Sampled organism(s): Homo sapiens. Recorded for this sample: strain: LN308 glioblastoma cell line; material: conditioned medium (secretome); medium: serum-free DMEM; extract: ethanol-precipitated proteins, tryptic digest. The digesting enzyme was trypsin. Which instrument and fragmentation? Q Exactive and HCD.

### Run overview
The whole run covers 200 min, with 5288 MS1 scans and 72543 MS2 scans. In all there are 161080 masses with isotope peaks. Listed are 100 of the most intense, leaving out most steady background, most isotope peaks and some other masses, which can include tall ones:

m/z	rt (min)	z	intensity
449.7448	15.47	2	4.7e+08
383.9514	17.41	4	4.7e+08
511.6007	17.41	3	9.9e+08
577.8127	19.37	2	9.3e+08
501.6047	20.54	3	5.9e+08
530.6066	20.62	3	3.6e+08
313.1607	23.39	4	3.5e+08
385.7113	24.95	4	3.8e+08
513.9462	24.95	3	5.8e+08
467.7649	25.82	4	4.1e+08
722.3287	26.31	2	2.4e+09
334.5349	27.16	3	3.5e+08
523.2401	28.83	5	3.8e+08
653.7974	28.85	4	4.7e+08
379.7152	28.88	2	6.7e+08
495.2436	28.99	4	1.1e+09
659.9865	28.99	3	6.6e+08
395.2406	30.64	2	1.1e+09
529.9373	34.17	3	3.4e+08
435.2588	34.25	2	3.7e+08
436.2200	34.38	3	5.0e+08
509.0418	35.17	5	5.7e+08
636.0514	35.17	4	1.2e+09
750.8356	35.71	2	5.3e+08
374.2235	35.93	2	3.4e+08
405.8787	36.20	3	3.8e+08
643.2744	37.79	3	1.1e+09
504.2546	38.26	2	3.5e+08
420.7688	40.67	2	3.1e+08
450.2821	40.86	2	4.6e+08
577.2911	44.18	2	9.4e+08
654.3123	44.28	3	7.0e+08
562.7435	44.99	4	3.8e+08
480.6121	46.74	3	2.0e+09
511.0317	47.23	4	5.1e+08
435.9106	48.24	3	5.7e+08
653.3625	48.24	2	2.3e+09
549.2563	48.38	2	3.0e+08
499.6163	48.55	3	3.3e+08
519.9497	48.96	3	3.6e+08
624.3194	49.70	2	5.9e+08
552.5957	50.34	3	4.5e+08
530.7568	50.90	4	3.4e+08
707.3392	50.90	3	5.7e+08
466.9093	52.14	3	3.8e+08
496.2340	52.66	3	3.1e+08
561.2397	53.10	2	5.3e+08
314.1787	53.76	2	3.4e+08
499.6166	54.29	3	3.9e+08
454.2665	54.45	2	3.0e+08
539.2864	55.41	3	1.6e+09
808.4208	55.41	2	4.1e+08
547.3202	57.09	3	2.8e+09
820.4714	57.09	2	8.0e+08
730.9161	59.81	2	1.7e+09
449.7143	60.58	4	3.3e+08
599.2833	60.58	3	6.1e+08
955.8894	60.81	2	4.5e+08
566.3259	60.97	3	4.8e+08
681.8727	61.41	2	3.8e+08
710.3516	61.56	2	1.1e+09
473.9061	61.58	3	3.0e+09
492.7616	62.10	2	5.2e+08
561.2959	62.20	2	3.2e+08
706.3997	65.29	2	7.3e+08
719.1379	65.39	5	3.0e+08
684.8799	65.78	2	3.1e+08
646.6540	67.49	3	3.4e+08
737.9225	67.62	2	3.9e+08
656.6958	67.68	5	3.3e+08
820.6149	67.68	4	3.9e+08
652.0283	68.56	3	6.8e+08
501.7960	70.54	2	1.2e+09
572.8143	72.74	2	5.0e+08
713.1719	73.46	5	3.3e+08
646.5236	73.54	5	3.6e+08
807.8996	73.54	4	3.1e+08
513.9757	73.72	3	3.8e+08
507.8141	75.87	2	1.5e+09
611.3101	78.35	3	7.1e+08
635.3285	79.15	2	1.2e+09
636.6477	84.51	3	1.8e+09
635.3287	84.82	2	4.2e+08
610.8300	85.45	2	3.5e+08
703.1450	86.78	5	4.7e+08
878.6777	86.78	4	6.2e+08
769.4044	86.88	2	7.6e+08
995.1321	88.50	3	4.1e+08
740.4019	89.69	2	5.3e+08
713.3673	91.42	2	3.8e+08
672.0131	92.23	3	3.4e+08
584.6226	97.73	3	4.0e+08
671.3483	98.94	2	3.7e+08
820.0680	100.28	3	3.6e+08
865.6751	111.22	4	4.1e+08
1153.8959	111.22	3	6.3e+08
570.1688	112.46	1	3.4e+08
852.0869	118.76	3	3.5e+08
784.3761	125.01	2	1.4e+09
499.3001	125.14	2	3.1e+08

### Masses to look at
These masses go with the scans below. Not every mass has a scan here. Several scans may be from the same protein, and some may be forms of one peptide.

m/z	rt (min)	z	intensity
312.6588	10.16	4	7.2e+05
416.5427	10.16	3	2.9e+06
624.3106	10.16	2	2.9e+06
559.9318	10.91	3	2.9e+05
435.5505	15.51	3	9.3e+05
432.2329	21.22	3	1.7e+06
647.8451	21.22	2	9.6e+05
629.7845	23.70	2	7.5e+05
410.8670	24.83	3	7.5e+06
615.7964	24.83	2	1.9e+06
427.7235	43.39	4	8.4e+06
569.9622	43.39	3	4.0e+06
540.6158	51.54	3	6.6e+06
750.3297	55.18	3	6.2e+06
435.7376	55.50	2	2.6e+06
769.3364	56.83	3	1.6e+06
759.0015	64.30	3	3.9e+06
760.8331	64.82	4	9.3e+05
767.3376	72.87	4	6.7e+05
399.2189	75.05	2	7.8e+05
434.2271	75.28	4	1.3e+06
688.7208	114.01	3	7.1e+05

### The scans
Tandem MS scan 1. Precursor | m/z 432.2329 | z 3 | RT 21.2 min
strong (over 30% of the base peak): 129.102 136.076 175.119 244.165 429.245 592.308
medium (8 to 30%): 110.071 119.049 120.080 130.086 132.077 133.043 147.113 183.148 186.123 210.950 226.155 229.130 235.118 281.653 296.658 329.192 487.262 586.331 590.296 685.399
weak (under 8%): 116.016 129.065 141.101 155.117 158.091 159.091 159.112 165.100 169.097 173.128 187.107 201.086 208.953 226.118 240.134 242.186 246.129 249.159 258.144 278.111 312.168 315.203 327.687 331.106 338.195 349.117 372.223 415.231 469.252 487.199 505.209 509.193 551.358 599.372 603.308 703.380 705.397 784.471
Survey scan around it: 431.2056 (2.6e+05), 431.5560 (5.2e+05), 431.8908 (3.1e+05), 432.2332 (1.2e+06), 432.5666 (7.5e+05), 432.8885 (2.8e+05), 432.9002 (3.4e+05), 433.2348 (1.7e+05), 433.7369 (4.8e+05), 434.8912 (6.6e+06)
Putative peptide: LKSTC[+57.0215]IYGGAPK - 0.99
From: Probable ATP-dependent RNA helicase DDX17 (DDX17, Q92841) (or a close relative)
Assigned peaks: 129.065 -> internal GA; 129.102 -> y1-H2O; 130.086 -> y1-NH3; 133.043 -> Imm-C(cam); 136.076 -> Imm-Y; 141.101 -> internal AP-CO; 147.113 -> y1; 169.097 -> internal AP; 226.118 -> internal GAP; 226.155 -> y2-H2O; 242.186 -> b2; 244.165 -> y2; 278.111 -> internal YGG; 296.658 -> y6^2+; 315.203 -> y3; 331.106 -> internal STC[+57.0215]-H2O; 349.117 -> internal STC[+57.0215]; 372.223 -> y4; 429.245 -> y5; 590.296 -> b5; 592.308 -> y6; 703.380 -> b6; 705.397 -> y7

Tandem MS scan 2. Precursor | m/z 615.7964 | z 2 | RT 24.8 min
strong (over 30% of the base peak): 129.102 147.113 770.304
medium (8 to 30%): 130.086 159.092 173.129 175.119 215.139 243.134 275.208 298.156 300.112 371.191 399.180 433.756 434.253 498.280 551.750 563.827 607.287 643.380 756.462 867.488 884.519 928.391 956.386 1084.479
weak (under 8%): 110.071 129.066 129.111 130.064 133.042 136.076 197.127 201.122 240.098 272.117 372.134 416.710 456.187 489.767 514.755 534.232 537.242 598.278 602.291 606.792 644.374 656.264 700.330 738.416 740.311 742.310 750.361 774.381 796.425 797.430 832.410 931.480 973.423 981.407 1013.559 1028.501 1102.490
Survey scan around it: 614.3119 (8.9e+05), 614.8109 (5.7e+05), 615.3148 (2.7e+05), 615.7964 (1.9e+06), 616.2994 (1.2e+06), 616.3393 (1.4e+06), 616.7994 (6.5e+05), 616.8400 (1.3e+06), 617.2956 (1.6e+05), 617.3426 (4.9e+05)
Putative peptide: C[+39.9949]RVPC[+57.0215]NWKK - 0.75
From: Midkine (MDK, P21741), if the peptide is right
Assigned peaks: 129.102 -> y1-H2O; 130.086 -> y1-NH3; 133.042 -> Imm-C(cam); 147.113 -> y1; 159.092 -> Imm-W; 272.117 -> a2; 275.208 -> y2; 300.112 -> b2; 372.134 -> internal PC[+57.0215]N; 399.180 -> b3; 416.710 -> y6^2+; 534.232 -> b8-NH3^2+; 606.792 -> precursor-H2O^2+; 607.287 -> precursor-NH3^2+; 656.264 -> b5; 742.310 -> a6; 770.304 -> b6; 832.410 -> y6; 928.391 -> a7; 931.480 -> y7; 956.386 -> b7; 1084.479 -> b8

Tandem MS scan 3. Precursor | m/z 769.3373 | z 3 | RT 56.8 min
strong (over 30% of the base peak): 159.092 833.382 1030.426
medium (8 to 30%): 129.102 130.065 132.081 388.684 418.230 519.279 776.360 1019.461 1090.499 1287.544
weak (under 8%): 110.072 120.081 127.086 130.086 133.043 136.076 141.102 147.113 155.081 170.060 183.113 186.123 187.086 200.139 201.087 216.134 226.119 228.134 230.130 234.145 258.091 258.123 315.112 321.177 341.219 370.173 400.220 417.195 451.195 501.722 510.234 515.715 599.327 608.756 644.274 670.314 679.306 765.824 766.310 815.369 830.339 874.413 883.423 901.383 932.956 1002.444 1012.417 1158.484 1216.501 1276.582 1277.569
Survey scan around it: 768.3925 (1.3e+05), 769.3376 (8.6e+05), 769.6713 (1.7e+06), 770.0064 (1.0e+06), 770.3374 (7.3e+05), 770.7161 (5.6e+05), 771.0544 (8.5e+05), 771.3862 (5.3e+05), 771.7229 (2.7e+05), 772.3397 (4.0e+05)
Putative peptide: KGGPGSE[+57.0215]C[+57.0215]AEWAWGPC[+57.0215]TPSSK - 0.25 or K[+57.0215]GGPGSEC[+57.0215]AEWAWGPC[+57.0215]TPSSK - 0.10 or [+57.0215]-KGGPGSEC[+57.0215]AEWAWGPC[+57.0215]TPSSK - 0.10
Localization is not certain.
From: Midkine (MDK, P21741), if the peptide is right
Assigned peaks for the leading candidate: 127.086 -> internal GP-CO; 129.102 -> y1-H2O; 130.086 -> y1-NH3; 133.043 -> Imm-C(cam); 147.113 -> y1; 155.081 -> internal GP; 159.092 -> Imm-W; 186.123 -> b2; 201.087 -> internal AE; 216.134 -> y2-H2O; 226.119 -> b3-NH3; 230.130 -> internal WA-CO; 234.145 -> y2; 258.091 -> internal PC[+57.0215]; 258.123 -> internal WA; 315.112 -> internal GPC[+57.0215]; 321.177 -> y3; 388.684 -> y7^2+; 400.220 -> y4-H2O; 417.195 -> y8^2+; 418.230 -> y4; 451.195 -> b9^2+; 501.722 -> y9-NH3^2+; 510.234 -> y9^2+; 515.715 -> b10^2+; 519.279 -> y5; 608.756 -> b11^2+; 644.274 -> b12^2+; 670.314 -> b7; 679.306 -> y6; 765.824 -> b14^2+; 776.360 -> y7; 815.369 -> y8-H2O; 830.339 -> b8; 833.382 -> y8; 901.383 -> b9; 1012.417 -> b10-H2O; 1019.461 -> y9; 1030.426 -> b10; 1090.499 -> y10; 1216.501 -> b11; 1276.582 -> y11; 1287.544 -> b12

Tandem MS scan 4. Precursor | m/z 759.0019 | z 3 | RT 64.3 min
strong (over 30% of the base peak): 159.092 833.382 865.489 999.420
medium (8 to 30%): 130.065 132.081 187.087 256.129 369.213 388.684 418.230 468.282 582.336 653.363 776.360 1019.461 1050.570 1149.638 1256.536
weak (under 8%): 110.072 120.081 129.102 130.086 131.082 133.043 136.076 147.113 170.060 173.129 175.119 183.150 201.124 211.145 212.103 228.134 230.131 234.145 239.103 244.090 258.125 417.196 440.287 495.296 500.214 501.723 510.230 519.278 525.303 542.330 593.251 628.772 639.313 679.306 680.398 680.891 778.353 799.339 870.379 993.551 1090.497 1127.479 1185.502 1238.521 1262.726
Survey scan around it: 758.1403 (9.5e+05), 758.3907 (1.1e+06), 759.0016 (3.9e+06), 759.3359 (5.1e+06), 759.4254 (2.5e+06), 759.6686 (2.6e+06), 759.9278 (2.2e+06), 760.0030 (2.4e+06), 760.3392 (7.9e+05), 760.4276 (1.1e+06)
Putative peptide: not identified

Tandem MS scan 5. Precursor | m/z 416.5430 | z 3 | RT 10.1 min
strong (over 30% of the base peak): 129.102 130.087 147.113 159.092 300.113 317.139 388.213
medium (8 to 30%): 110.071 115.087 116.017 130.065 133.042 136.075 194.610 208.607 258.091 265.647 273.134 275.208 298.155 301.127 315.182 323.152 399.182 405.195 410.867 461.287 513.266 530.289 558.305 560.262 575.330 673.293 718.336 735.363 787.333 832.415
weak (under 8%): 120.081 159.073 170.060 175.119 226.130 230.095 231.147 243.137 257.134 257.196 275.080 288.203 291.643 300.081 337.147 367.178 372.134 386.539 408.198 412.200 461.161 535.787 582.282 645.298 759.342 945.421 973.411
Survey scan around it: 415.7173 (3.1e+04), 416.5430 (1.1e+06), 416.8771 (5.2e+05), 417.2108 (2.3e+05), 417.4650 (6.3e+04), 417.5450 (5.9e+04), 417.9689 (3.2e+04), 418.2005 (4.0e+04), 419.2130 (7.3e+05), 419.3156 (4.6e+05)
Putative peptide: C[+57.0215]RVPC[+57.0215]NWKK - 0.99
From: Midkine (MDK, P21741)
Assigned peaks: 129.102 -> y1-H2O; 130.087 -> y1-NH3; 133.042 -> a1; 147.113 -> y1; 159.073 -> b2^2+; 159.092 -> Imm-W; 208.607 -> b3^2+; 230.095 -> internal PC[+57.0215]-CO; 231.147 -> y3^2+; 257.134 -> b4^2+; 257.196 -> y2-H2O; 258.091 -> internal PC[+57.0215]; 273.134 -> internal NW-CO; 275.080 -> internal C[+57.0215]N; 275.208 -> y2; 300.113 -> b2-NH3; 301.127 -> internal NW; 315.182 -> internal WK; 317.139 -> b2; 337.147 -> b5^2+; 372.134 -> internal PC[+57.0215]N; 388.213 -> a3; 399.182 -> b3-NH3; 408.198 -> y6-NH3^2+; 410.867 -> precursor-NH3^3+; 461.161 -> internal C[+57.0215]NW; 461.287 -> y3; 513.266 -> b4; 535.787 -> y8-NH3^2+; 558.305 -> y4-NH3; 575.330 -> y4; 645.298 -> a5; 673.293 -> b5; 718.336 -> y5-NH3; 735.363 -> y5; 759.342 -> a6; 787.333 -> b6; 832.415 -> y6; 945.421 -> a7; 973.411 -> b7

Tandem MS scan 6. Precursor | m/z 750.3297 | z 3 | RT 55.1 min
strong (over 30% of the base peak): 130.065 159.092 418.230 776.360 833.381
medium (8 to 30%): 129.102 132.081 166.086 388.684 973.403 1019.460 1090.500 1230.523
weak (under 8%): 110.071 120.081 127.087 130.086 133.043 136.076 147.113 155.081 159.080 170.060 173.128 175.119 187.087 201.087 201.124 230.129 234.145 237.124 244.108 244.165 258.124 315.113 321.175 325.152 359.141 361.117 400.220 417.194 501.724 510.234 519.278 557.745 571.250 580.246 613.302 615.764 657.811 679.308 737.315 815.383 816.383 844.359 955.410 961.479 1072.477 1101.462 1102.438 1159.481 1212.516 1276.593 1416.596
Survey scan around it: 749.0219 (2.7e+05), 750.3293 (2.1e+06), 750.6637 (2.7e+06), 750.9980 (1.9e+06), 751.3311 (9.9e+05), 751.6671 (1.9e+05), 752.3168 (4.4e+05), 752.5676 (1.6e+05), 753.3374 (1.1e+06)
Putative peptide: KGGPGSEC[+57.0215]AEWAWGPC[+57.0215]TPSSK - 0.99
From: Midkine (MDK, P21741)
Assigned peaks: 127.087 -> internal GP-CO; 129.102 -> y1-H2O; 130.086 -> y1-NH3; 133.043 -> Imm-C(cam); 147.113 -> y1; 155.081 -> internal GP; 159.092 -> Imm-W; 201.087 -> internal AE; 230.129 -> internal WA-CO; 234.145 -> y2; 244.108 -> internal WG; 258.124 -> internal WA; 315.113 -> internal GPC[+57.0215]; 321.175 -> y3; 359.141 -> internal PC[+57.0215]T; 361.117 -> internal EC[+57.0215]A; 388.684 -> y7^2+; 400.220 -> y4-H2O; 417.194 -> y8^2+; 418.230 -> y4; 501.724 -> y9-NH3^2+; 510.234 -> y9^2+; 519.278 -> y5; 580.246 -> b11^2+; 615.764 -> b12^2+; 679.308 -> y6; 737.315 -> b14^2+; 776.360 -> y7; 833.381 -> y8; 844.359 -> b9; 973.403 -> b10; 1019.460 -> y9; 1090.500 -> y10; 1159.481 -> b11; 1212.516 -> b12-H2O; 1230.523 -> b12; 1416.596 -> b13

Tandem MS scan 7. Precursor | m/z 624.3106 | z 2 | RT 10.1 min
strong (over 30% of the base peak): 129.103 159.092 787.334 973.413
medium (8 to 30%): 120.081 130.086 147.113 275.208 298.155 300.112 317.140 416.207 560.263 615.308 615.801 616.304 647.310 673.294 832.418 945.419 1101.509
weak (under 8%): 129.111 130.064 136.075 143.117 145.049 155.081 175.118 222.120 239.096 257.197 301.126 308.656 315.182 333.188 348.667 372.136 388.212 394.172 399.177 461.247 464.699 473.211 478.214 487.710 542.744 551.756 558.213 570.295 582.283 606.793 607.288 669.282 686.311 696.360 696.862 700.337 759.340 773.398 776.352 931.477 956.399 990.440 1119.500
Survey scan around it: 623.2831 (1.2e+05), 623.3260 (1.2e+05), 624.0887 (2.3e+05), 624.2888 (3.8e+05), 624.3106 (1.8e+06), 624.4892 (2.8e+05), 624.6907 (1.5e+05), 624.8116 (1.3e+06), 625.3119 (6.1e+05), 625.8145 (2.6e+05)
Same neutral mass as scan 5, at another charge and at about the same time. Recurring here: scan 5's b2, b5, b6, b7, y1, y2 and y6.
Putative peptide: C[+57.0215]RVPC[+57.0215]NWKK - 0.99
From: Midkine (MDK, P21741)
Assigned peaks: 129.103 -> y1-H2O; 130.086 -> y1-NH3; 147.113 -> y1; 159.092 -> Imm-W; 257.197 -> y2-H2O; 275.208 -> y2; 300.112 -> b2-NH3; 315.182 -> internal WK; 317.140 -> b2; 372.136 -> internal PC[+57.0215]N; 388.212 -> a3; 394.172 -> b6^2+; 399.177 -> b3-NH3; 416.207 -> b3; 542.744 -> b8-NH3^2+; 558.213 -> internal PC[+57.0215]NW; 615.308 -> precursor-H2O^2+; 615.801 -> precursor-NH3^2+; 616.304 -> precursor-NH3^2+ 13C; 673.294 -> b5; 686.311 -> internal PC[+57.0215]NWK; 759.340 -> a6; 787.334 -> b6; 832.418 -> y6; 931.477 -> y7; 945.419 -> a7; 973.413 -> b7; 1101.509 -> b8

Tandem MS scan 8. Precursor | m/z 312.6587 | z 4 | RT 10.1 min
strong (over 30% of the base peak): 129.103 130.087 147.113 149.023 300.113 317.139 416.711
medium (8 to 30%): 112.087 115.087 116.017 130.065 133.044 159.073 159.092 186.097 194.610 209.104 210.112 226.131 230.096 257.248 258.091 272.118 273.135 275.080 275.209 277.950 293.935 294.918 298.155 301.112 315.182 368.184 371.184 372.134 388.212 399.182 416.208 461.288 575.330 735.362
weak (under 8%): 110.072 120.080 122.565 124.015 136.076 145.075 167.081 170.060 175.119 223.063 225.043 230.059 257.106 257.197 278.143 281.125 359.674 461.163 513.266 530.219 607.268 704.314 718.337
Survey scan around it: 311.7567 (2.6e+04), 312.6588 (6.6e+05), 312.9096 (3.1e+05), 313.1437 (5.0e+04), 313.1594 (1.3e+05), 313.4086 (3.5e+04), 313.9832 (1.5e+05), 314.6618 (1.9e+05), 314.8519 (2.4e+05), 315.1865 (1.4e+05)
Same neutral mass as scan 7, at another charge and at about the same time. Shared peaks include that scan's b2, b3, y1 and y2.
Putative peptide: C[+57.0215]RVPC[+57.0215]NWKK - 0.99
From: Midkine (MDK, P21741)
Assigned peaks: 112.087 -> Imm-R-NH3; 129.103 -> y1-H2O; 130.087 -> y1-NH3; 133.044 -> a1; 147.113 -> y1; 159.073 -> b2^2+; 159.092 -> Imm-W; 230.096 -> internal PC[+57.0215]-CO; 257.197 -> y2-H2O; 258.091 -> internal PC[+57.0215]; 275.080 -> internal C[+57.0215]N; 275.209 -> y2; 278.143 -> y6^3+; 300.113 -> b2-NH3; 315.182 -> internal WK; 317.139 -> b2; 359.674 -> y5-NH3^2+; 368.184 -> y5^2+; 372.134 -> internal PC[+57.0215]N; 388.212 -> a3; 399.182 -> b3-NH3; 416.208 -> b3; 416.711 -> y6^2+; 461.163 -> internal C[+57.0215]NW; 461.288 -> y3; 513.266 -> b4; 575.330 -> y4; 718.337 -> y5-NH3; 735.362 -> y5

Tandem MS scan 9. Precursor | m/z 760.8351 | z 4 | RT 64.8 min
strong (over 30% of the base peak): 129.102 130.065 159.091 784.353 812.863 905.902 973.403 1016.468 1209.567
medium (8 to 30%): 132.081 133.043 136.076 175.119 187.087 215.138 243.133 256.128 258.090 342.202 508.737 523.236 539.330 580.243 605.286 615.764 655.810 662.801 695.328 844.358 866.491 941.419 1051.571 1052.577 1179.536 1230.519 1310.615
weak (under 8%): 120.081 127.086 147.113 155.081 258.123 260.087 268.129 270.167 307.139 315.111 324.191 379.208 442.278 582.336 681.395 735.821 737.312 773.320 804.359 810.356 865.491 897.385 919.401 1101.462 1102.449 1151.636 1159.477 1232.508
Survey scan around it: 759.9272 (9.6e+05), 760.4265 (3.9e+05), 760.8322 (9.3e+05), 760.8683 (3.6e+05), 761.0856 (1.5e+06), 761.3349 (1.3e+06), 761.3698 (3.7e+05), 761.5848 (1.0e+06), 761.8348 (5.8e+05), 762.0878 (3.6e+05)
Compared with scan 6, the neutral mass is about 791.34 Da heavier. Recurring here: that scan's b9, b10, b11, b11^2+, b12, b12^2+ and b14^2+. Moved by the same mass, divided by the ion's charge: that scan's y4 to 1209.567 (y11 here), y5 to 1310.615 (y12 here), y7^2+ to 784.353 (y14^2+ here), y8^2+ to 812.863 (y15^2+ here), y9^2+ to 905.902 (y16^2+ here).
Putative peptide: KGGPGSEC[+57.0215]AEWAWGPC[+57.0215]TPSSKDC[+57.0215]GVGFR - 0.99
From: Midkine (MDK, P21741)
Assigned peaks: 120.081 -> Imm-F; 127.086 -> internal GP-CO; 133.043 -> Imm-C(cam); 155.081 -> internal GP; 159.091 -> Imm-W; 175.119 -> y1; 258.090 -> internal PC[+57.0215]; 258.123 -> internal WA; 315.111 -> internal GPC[+57.0215]; 379.208 -> y3; 523.236 -> y14^3+; 580.243 -> b11^2+; 605.286 -> y11^2+; 615.764 -> b12^2+; 655.810 -> y12^2+; 695.328 -> y6; 735.821 -> y13^2+; 737.312 -> b14^2+; 773.320 -> b8; 784.353 -> y14^2+; 810.356 -> y7; 812.863 -> y15^2+; 844.358 -> b9; 897.385 -> y16-NH3^2+; 905.902 -> y16^2+; 941.419 -> y17^2+; 973.403 -> b10; 1159.477 -> b11; 1209.567 -> y11; 1230.519 -> b12; 1310.615 -> y12

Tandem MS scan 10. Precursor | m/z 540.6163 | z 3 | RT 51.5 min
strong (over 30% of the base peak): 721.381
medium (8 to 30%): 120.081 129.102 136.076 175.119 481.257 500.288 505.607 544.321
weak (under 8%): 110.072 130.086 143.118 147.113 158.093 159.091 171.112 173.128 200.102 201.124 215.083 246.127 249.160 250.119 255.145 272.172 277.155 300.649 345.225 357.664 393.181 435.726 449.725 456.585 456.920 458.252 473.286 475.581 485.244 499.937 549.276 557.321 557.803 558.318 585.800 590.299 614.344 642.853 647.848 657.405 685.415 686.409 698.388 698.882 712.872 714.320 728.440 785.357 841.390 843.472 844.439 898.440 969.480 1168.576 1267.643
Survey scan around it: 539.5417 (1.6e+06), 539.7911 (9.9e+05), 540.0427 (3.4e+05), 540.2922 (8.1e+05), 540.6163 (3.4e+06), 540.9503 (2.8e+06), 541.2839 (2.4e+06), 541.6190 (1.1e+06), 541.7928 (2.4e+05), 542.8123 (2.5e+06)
Putative peptide: no reliable match

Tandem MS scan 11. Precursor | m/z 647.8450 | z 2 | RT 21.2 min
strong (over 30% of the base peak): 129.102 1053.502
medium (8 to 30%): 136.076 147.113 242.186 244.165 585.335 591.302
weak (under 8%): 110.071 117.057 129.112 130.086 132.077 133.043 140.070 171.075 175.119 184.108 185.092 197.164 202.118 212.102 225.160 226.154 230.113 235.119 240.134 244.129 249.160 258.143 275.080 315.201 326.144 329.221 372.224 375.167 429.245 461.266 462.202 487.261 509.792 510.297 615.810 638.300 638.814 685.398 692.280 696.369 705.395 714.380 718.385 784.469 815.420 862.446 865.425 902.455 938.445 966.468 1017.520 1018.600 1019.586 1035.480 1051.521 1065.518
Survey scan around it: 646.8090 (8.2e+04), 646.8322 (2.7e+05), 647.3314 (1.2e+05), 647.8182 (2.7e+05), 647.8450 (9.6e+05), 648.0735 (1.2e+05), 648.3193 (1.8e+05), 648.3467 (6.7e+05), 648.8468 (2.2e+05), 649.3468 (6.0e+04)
Same neutral mass as scan 1, at another charge and at about the same time. Recurring here: that scan's b2, y1, y2, y3, y4, y5 and y7.
Putative peptide: LKSTC[+57.0215]IYGGAPK - 0.99
From: Probable ATP-dependent RNA helicase DDX17 (DDX17, Q92841) (or a close relative)
Assigned peaks: 129.102 -> y1-H2O; 130.086 -> y1-NH3; 133.043 -> Imm-C(cam); 136.076 -> Imm-Y; 147.113 -> y1; 225.160 -> b2-NH3; 226.154 -> y2-H2O; 242.186 -> b2; 244.165 -> y2; 315.201 -> y3; 329.221 -> b3; 372.224 -> y4; 375.167 -> internal TC[+57.0215]I; 429.245 -> y5; 462.202 -> internal STC[+57.0215]I; 591.302 -> y11^2+; 705.395 -> y7; 865.425 -> y8; 966.468 -> y9; 1051.521 -> b10; 1053.502 -> y10
Probable second peptide in the scan: QTYSTEPNNLK/2 at m/z 647.82, with 230.113 -> b2; 585.335 -> y5; 714.380 -> y6; 815.420 -> y7; 902.455 -> y8; 1065.518 -> y9

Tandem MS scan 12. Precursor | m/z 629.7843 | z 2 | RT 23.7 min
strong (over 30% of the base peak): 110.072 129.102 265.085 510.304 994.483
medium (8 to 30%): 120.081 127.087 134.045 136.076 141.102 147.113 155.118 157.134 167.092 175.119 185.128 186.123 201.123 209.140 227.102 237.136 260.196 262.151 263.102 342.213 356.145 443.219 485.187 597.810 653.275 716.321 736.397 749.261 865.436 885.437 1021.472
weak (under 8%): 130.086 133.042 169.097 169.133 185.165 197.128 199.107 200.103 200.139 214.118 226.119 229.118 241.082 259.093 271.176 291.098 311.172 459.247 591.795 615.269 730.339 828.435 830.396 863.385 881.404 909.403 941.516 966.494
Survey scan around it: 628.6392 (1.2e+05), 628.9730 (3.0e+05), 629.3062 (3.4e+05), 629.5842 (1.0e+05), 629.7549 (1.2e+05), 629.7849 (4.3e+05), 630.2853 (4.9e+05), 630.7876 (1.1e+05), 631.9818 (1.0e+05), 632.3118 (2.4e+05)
Putative peptide: KAAAPAPEEEMD - 0.99
From: Elongation factor 1-gamma (EEF1G, P26641)
Assigned peaks: 134.045 -> y1; 200.139 -> b2; 214.118 -> internal AAA; 265.085 -> y2; 271.176 -> b3; 311.172 -> internal AAAP; 342.213 -> b4; 356.145 -> internal PEE; 485.187 -> internal PEEE; 510.304 -> b6; 653.275 -> internal PAPEEE; 736.397 -> b8; 749.261 -> y6; 865.436 -> b9; 966.494 -> a10; 994.483 -> b10

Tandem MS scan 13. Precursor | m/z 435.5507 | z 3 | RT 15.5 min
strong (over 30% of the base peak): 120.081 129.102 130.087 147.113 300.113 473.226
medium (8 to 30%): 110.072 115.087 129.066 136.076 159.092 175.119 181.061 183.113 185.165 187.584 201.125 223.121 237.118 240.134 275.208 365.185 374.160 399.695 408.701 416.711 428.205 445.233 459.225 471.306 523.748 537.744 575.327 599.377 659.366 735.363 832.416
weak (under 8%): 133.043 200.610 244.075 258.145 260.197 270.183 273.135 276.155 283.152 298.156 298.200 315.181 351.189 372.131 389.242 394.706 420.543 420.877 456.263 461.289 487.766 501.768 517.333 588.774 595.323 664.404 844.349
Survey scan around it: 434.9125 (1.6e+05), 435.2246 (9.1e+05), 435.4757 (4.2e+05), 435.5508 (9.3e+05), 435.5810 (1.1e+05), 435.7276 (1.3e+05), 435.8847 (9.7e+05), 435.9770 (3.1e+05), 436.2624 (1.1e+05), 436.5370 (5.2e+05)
Compared with scan 5, this peptide measures about 57.02 Da heavier. The peaks in common include scan 5's y1, y2, y3, y4, y5 and y6. Shifted by that mass, divided by the ion's charge: scan 5's b2 to 374.160, b2^2+ to 187.584, b3^2+ to 237.118, b6 to 844.349.
Putative peptide: [+57.0215]-C[+57.0215]RVPC[+57.0215]NWKK - 0.70
From: Midkine (MDK, P21741), if the peptide is right
Assigned peaks: 129.102 -> y1-H2O; 130.087 -> y1-NH3; 133.043 -> Imm-C(cam); 147.113 -> y1; 159.092 -> Imm-W; 187.584 -> b2^2+; 237.118 -> b3^2+; 275.208 -> y2; 372.131 -> internal PC[+57.0215]N; 374.160 -> b2; 416.711 -> y6^2+; 445.233 -> a3; 461.289 -> y3; 473.226 -> b3; 575.327 -> y4; 735.363 -> y5; 832.416 -> y6; 844.349 -> b6

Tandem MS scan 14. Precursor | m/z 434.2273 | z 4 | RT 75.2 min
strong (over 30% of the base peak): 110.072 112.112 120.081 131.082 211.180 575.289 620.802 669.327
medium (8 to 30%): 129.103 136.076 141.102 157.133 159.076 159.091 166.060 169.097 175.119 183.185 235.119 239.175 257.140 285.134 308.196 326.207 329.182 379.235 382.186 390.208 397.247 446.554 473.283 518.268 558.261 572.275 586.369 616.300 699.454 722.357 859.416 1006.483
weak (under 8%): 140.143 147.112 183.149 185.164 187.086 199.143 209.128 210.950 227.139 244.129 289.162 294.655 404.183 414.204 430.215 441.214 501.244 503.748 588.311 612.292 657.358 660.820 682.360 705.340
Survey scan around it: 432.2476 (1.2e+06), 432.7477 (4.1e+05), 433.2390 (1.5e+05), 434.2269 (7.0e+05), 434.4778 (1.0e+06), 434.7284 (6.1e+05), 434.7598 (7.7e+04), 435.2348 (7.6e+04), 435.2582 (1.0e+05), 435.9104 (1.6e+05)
Putative peptide: [+26.0157]-VLSAPPHFHFGQTNR - 0.75
From: Elongation factor 1-gamma (EEF1G, P26641), if the peptide is right
Assigned peaks: 110.072 -> Imm-H; 120.081 -> Imm-F; 131.082 -> internal SA-CO; 141.102 -> internal AP-CO; 159.076 -> internal SA; 169.097 -> internal AP; 175.119 -> y1; 211.180 -> a2; 235.119 -> internal PH; 239.175 -> b2; 257.140 -> internal HF-CO; 285.134 -> internal HF; 289.162 -> y2; 308.196 -> b3-H2O; 326.207 -> b3; 379.235 -> b4-H2O; 382.186 -> internal PHF; 390.208 -> y3; 397.247 -> b4; 414.204 -> y10^3+; 430.215 -> y7^2+; 446.554 -> y11^3+; 501.244 -> y4-NH3; 503.748 -> y8^2+; 518.268 -> y4; 558.261 -> y5-NH3; 572.275 -> y9^2+; 575.289 -> y5; 612.292 -> y10-NH3^2+; 616.300 -> internal PPHFH; 620.802 -> y10^2+; 660.820 -> y11-NH3^2+; 669.327 -> y11^2+; 722.357 -> y6; 859.416 -> y7; 1006.483 -> y8

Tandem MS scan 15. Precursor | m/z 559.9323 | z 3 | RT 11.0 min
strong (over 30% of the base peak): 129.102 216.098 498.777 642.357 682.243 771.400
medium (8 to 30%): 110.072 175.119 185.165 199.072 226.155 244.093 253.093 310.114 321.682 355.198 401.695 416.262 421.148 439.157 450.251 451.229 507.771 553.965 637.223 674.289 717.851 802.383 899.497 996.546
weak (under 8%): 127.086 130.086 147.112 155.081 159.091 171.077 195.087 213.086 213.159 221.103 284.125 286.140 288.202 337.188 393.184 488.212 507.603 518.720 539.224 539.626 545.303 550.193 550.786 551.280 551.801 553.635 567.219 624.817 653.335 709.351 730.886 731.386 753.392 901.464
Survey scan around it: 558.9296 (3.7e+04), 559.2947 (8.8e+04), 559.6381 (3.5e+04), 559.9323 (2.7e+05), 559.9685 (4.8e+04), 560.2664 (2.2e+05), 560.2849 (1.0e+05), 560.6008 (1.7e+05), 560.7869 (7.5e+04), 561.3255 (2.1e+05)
Putative peptide: [+57.0215]-GEEGHDPKEPEQLR - 0.70
From: Heterogeneous nuclear ribonucleoprotein A3 (HNRNPA3, P51991), if the peptide is right
Assigned peaks: 110.072 -> Imm-H; 175.119 -> y1; 195.087 -> internal GH; 213.086 -> internal DP; 216.098 -> a2; 226.155 -> internal PK; 244.093 -> b2; 253.093 -> internal HD; 288.202 -> y2; 310.114 -> internal GHD; 321.682 -> y5^2+; 337.188 -> internal PKE-H2O; 355.198 -> internal PKE; 416.262 -> y3; 439.157 -> internal EGHD; 450.251 -> y7^2+; 498.777 -> y8^2+; 518.720 -> b9^2+; 539.224 -> a5; 545.303 -> y4; 567.219 -> b5; 624.817 -> y10^2+; 642.357 -> y5; 653.335 -> y11^2+; 682.243 -> b6; 709.351 -> internal PKEPEQ; 717.851 -> y12^2+; 753.392 -> y6-H2O; 771.400 -> y6; 899.497 -> y7; 996.546 -> y8

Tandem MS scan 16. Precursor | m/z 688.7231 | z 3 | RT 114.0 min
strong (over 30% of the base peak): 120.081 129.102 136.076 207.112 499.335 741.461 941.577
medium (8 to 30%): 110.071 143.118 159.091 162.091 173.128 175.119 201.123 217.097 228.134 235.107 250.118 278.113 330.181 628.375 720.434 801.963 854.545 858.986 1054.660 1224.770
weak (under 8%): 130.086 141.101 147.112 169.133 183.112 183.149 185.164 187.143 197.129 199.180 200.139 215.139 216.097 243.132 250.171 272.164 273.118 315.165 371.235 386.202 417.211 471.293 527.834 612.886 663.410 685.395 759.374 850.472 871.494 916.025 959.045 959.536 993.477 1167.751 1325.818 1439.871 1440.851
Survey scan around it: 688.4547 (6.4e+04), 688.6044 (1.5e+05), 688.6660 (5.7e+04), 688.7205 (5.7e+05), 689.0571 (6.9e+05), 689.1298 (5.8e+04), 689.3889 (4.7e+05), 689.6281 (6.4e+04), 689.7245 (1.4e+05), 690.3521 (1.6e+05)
Putative peptide: FSLNYNTGLISILEPVKR - 0.99
From: Protocadherin Fat 1 (FAT1, Q14517)
Assigned peaks: 120.081 -> Imm-F; 136.076 -> Imm-Y; 169.133 -> internal PV-CO; 173.128 -> internal SL-CO; 175.119 -> y1; 183.112 -> internal SL-H2O; 197.129 -> internal PV; 200.139 -> internal LN-CO; 201.123 -> internal SL; 207.112 -> a2; 215.139 -> internal LE-CO; 216.097 -> internal NT; 217.097 -> b2-H2O; 228.134 -> internal LN; 235.107 -> b2; 243.132 -> internal LE; 250.118 -> internal NY-CO; 250.171 -> y4^2+; 273.118 -> internal NTG; 278.113 -> internal NY; 315.165 -> internal SLN; 330.181 -> b3-H2O; 371.235 -> y6^2+; 386.202 -> internal NTGL; 471.293 -> y8^2+; 499.335 -> y4; 527.834 -> y9^2+; 612.886 -> y11^2+; 628.375 -> y5; 663.410 -> y12^2+; 720.434 -> y13^2+; 741.461 -> y6; 801.963 -> y14^2+; 850.472 -> y15-NH3^2+; 854.545 -> y7; 858.986 -> y15^2+; 941.577 -> y8; 959.045 -> y17^2+; 993.477 -> b9-NH3; 1054.660 -> y9; 1167.751 -> y10; 1224.770 -> y11; 1325.818 -> y12

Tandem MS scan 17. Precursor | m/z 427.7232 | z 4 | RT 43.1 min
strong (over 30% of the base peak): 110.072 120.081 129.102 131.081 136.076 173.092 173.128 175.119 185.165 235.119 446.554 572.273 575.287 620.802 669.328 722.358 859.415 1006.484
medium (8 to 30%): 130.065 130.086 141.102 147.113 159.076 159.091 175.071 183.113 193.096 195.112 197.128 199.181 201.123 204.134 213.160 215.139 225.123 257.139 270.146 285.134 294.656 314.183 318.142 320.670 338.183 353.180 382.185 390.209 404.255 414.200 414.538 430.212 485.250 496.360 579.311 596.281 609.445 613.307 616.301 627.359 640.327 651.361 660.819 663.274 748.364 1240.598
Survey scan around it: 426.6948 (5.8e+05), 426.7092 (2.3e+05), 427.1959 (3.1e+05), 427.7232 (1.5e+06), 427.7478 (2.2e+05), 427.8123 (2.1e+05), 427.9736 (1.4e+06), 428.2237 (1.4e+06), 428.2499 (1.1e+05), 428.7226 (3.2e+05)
Putative peptide: VLSAPPHFHFGQTNR - 0.99
From: Elongation factor 1-gamma (EEF1G, P26641)
Assigned peaks: 110.072 -> Imm-H; 120.081 -> Imm-F; 131.081 -> internal SA-CO; 159.076 -> internal SA; 173.128 -> internal LS-CO; 175.119 -> y1; 183.113 -> internal LS-H2O; 185.165 -> a2; 195.112 -> internal PP; 201.123 -> internal LS; 213.160 -> b2; 235.119 -> internal PH; 257.139 -> internal HF-CO; 285.134 -> internal HF; 353.180 -> internal SAPP; 382.185 -> internal PHF; 390.209 -> y3; 414.200 -> y10^3+; 414.538 -> y10^3+ 13C; 430.212 -> y7^2+; 446.554 -> y11^3+; 572.273 -> y9^2+; 575.287 -> y5; 616.301 -> internal PPHFH; 620.802 -> y10^2+; 660.819 -> y11-NH3^2+; 669.328 -> y11^2+; 722.358 -> y6; 748.364 -> y13^2+; 859.415 -> y7; 1006.484 -> y8; 1240.598 -> y10

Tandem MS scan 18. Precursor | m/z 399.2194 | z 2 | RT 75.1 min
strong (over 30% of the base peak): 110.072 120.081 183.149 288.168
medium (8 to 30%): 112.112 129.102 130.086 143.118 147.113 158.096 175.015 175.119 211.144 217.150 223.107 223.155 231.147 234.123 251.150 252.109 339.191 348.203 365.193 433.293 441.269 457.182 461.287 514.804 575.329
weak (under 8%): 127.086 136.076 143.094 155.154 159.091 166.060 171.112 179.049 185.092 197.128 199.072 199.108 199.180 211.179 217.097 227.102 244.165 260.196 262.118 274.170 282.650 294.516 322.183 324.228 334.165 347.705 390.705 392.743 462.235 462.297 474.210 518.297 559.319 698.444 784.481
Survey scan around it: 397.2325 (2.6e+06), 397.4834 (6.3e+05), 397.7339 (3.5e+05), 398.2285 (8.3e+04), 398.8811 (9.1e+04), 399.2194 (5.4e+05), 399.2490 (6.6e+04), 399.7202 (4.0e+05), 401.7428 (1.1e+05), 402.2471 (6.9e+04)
Putative peptide: [+26.0157]-LALHNFG - 0.80
From: Nuclear transport factor 2 (NUTF2, P61970), if the peptide is right
Assigned peaks: 110.072 -> Imm-H; 112.112 -> a1; 120.081 -> Imm-F; 183.149 -> a2; 211.144 -> b2; 223.107 -> y2; 223.155 -> internal LH-CO; 231.147 -> b4^2+; 234.123 -> internal NF-CO; 251.150 -> internal LH; 252.109 -> internal HN; 262.118 -> internal NF; 288.168 -> b5^2+; 324.228 -> b3; 365.193 -> internal LHN; 390.705 -> precursor-NH3^2+; 433.293 -> a4; 457.182 -> y4-NH3; 461.287 -> b4; 474.210 -> y4; 575.329 -> b5

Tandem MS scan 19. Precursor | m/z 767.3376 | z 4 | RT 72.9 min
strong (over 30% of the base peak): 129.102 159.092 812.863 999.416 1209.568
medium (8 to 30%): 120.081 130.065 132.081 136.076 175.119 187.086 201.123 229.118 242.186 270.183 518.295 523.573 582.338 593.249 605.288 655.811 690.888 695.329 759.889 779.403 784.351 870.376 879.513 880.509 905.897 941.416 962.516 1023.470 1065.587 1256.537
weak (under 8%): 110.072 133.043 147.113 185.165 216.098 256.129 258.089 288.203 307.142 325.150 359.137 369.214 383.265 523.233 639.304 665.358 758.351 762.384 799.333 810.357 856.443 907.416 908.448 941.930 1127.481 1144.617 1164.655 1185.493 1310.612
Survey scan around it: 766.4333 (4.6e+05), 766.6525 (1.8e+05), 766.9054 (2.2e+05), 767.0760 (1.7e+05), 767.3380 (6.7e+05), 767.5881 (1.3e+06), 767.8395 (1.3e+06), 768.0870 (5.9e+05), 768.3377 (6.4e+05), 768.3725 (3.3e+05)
Putative peptide: no reliable match

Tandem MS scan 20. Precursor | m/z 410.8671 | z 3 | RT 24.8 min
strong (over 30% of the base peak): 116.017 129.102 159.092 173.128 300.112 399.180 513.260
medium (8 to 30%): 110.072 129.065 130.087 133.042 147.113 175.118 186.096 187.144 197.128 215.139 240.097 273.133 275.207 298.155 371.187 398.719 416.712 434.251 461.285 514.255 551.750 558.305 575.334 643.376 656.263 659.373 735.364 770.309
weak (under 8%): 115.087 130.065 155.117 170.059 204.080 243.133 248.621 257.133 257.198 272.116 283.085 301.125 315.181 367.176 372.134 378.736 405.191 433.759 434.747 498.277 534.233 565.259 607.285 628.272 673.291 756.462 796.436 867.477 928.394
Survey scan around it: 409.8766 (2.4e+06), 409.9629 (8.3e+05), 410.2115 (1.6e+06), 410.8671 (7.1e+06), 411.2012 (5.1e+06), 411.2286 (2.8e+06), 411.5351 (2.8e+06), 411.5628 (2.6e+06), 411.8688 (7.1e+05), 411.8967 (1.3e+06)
Compared with scan 8, this peptide measures about 17.03 Da lighter. The peaks in common include that scan's y1, y2, y3, y4, y5 and y6^2+. Moved by the same mass: scan 8's b2 to 300.112, b3 to 399.180.
Putative peptide: C[+39.9949]RVPC[+57.0215]NWKK - 0.75
From: Midkine (MDK, P21741), if the peptide is right
Assigned peaks: 116.017 -> a1; 129.102 -> y1-H2O; 130.087 -> y1-NH3; 133.042 -> Imm-C(cam); 147.113 -> y1; 159.092 -> Imm-W; 197.128 -> internal VP; 248.621 -> b4^2+; 257.198 -> y2-H2O; 272.116 -> a2; 275.207 -> y2; 283.085 -> b2-NH3; 300.112 -> b2; 315.181 -> internal WK; 371.187 -> a3; 372.134 -> internal PC[+57.0215]N; 399.180 -> b3; 405.191 -> precursor-NH3^3+; 416.712 -> y6^2+; 461.285 -> y3; 513.260 -> internal RVPC[+57.0215]; 534.233 -> b8-NH3^2+; 558.305 -> y4-NH3; 575.334 -> y4; 628.272 -> a5; 656.263 -> b5; 735.364 -> y5; 770.309 -> b6

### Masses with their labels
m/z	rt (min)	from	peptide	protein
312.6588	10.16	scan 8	C[+57.0215]RVPC[+57.0215]NWKK	MDK
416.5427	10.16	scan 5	C[+57.0215]RVPC[+57.0215]NWKK	MDK
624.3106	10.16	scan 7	C[+57.0215]RVPC[+57.0215]NWKK	MDK
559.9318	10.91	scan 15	[+57.0215]-GEEGHDPKEPEQLR (uncertain)	HNRNPA3, if the peptide is right
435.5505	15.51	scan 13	[+57.0215]-C[+57.0215]RVPC[+57.0215]NWKK (uncertain)	MDK, if the peptide is right
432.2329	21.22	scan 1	LKSTC[+57.0215]IYGGAPK	DDX17 (or a close relative)
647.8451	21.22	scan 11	LKSTC[+57.0215]IYGGAPK	DDX17 (or a close relative)
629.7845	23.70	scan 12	KAAAPAPEEEMD	EEF1G
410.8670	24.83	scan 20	C[+39.9949]RVPC[+57.0215]NWKK (uncertain)	MDK, if the peptide is right
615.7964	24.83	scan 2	C[+39.9949]RVPC[+57.0215]NWKK (uncertain)	MDK, if the peptide is right
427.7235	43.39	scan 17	VLSAPPHFHFGQTNR	EEF1G
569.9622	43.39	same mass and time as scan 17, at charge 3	VLSAPPHFHFGQTNR	EEF1G
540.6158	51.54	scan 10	unassigned	-
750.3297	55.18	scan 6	KGGPGSEC[+57.0215]AEWAWGPC[+57.0215]TPSSK	MDK
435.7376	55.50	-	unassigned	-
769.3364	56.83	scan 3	KGGPGSE[+57.0215]C[+57.0215]AEWAWGPC[+57.0215]TPSSK (only a guess)	MDK, if the peptide is right
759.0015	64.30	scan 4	unassigned	-
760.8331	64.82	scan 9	KGGPGSEC[+57.0215]AEWAWGPC[+57.0215]TPSSKDC[+57.0215]GVGFR	MDK
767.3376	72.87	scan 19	unassigned	-
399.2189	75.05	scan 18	[+26.0157]-LALHNFG (uncertain)	NUTF2, if the peptide is right
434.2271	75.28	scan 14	[+26.0157]-VLSAPPHFHFGQTNR (uncertain)	EEF1G, if the peptide is right
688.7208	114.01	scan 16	FSLNYNTGLISILEPVKR	FAT1

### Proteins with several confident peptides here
- Scans 5, 6, 7, 8 and 9: 3 peptides of Midkine (MDK, P21741). These scans cover residues 30-57 and 70-78 of its 143 residues. Scans 2, 3, 13 and 20 may belong here too.
- Scans 12 and 17: 2 peptides of Elongation factor 1-gamma (EEF1G, P26641). These scans cover residues 31-45 and 253-264 of its 437 residues. Scan 14 may belong here too.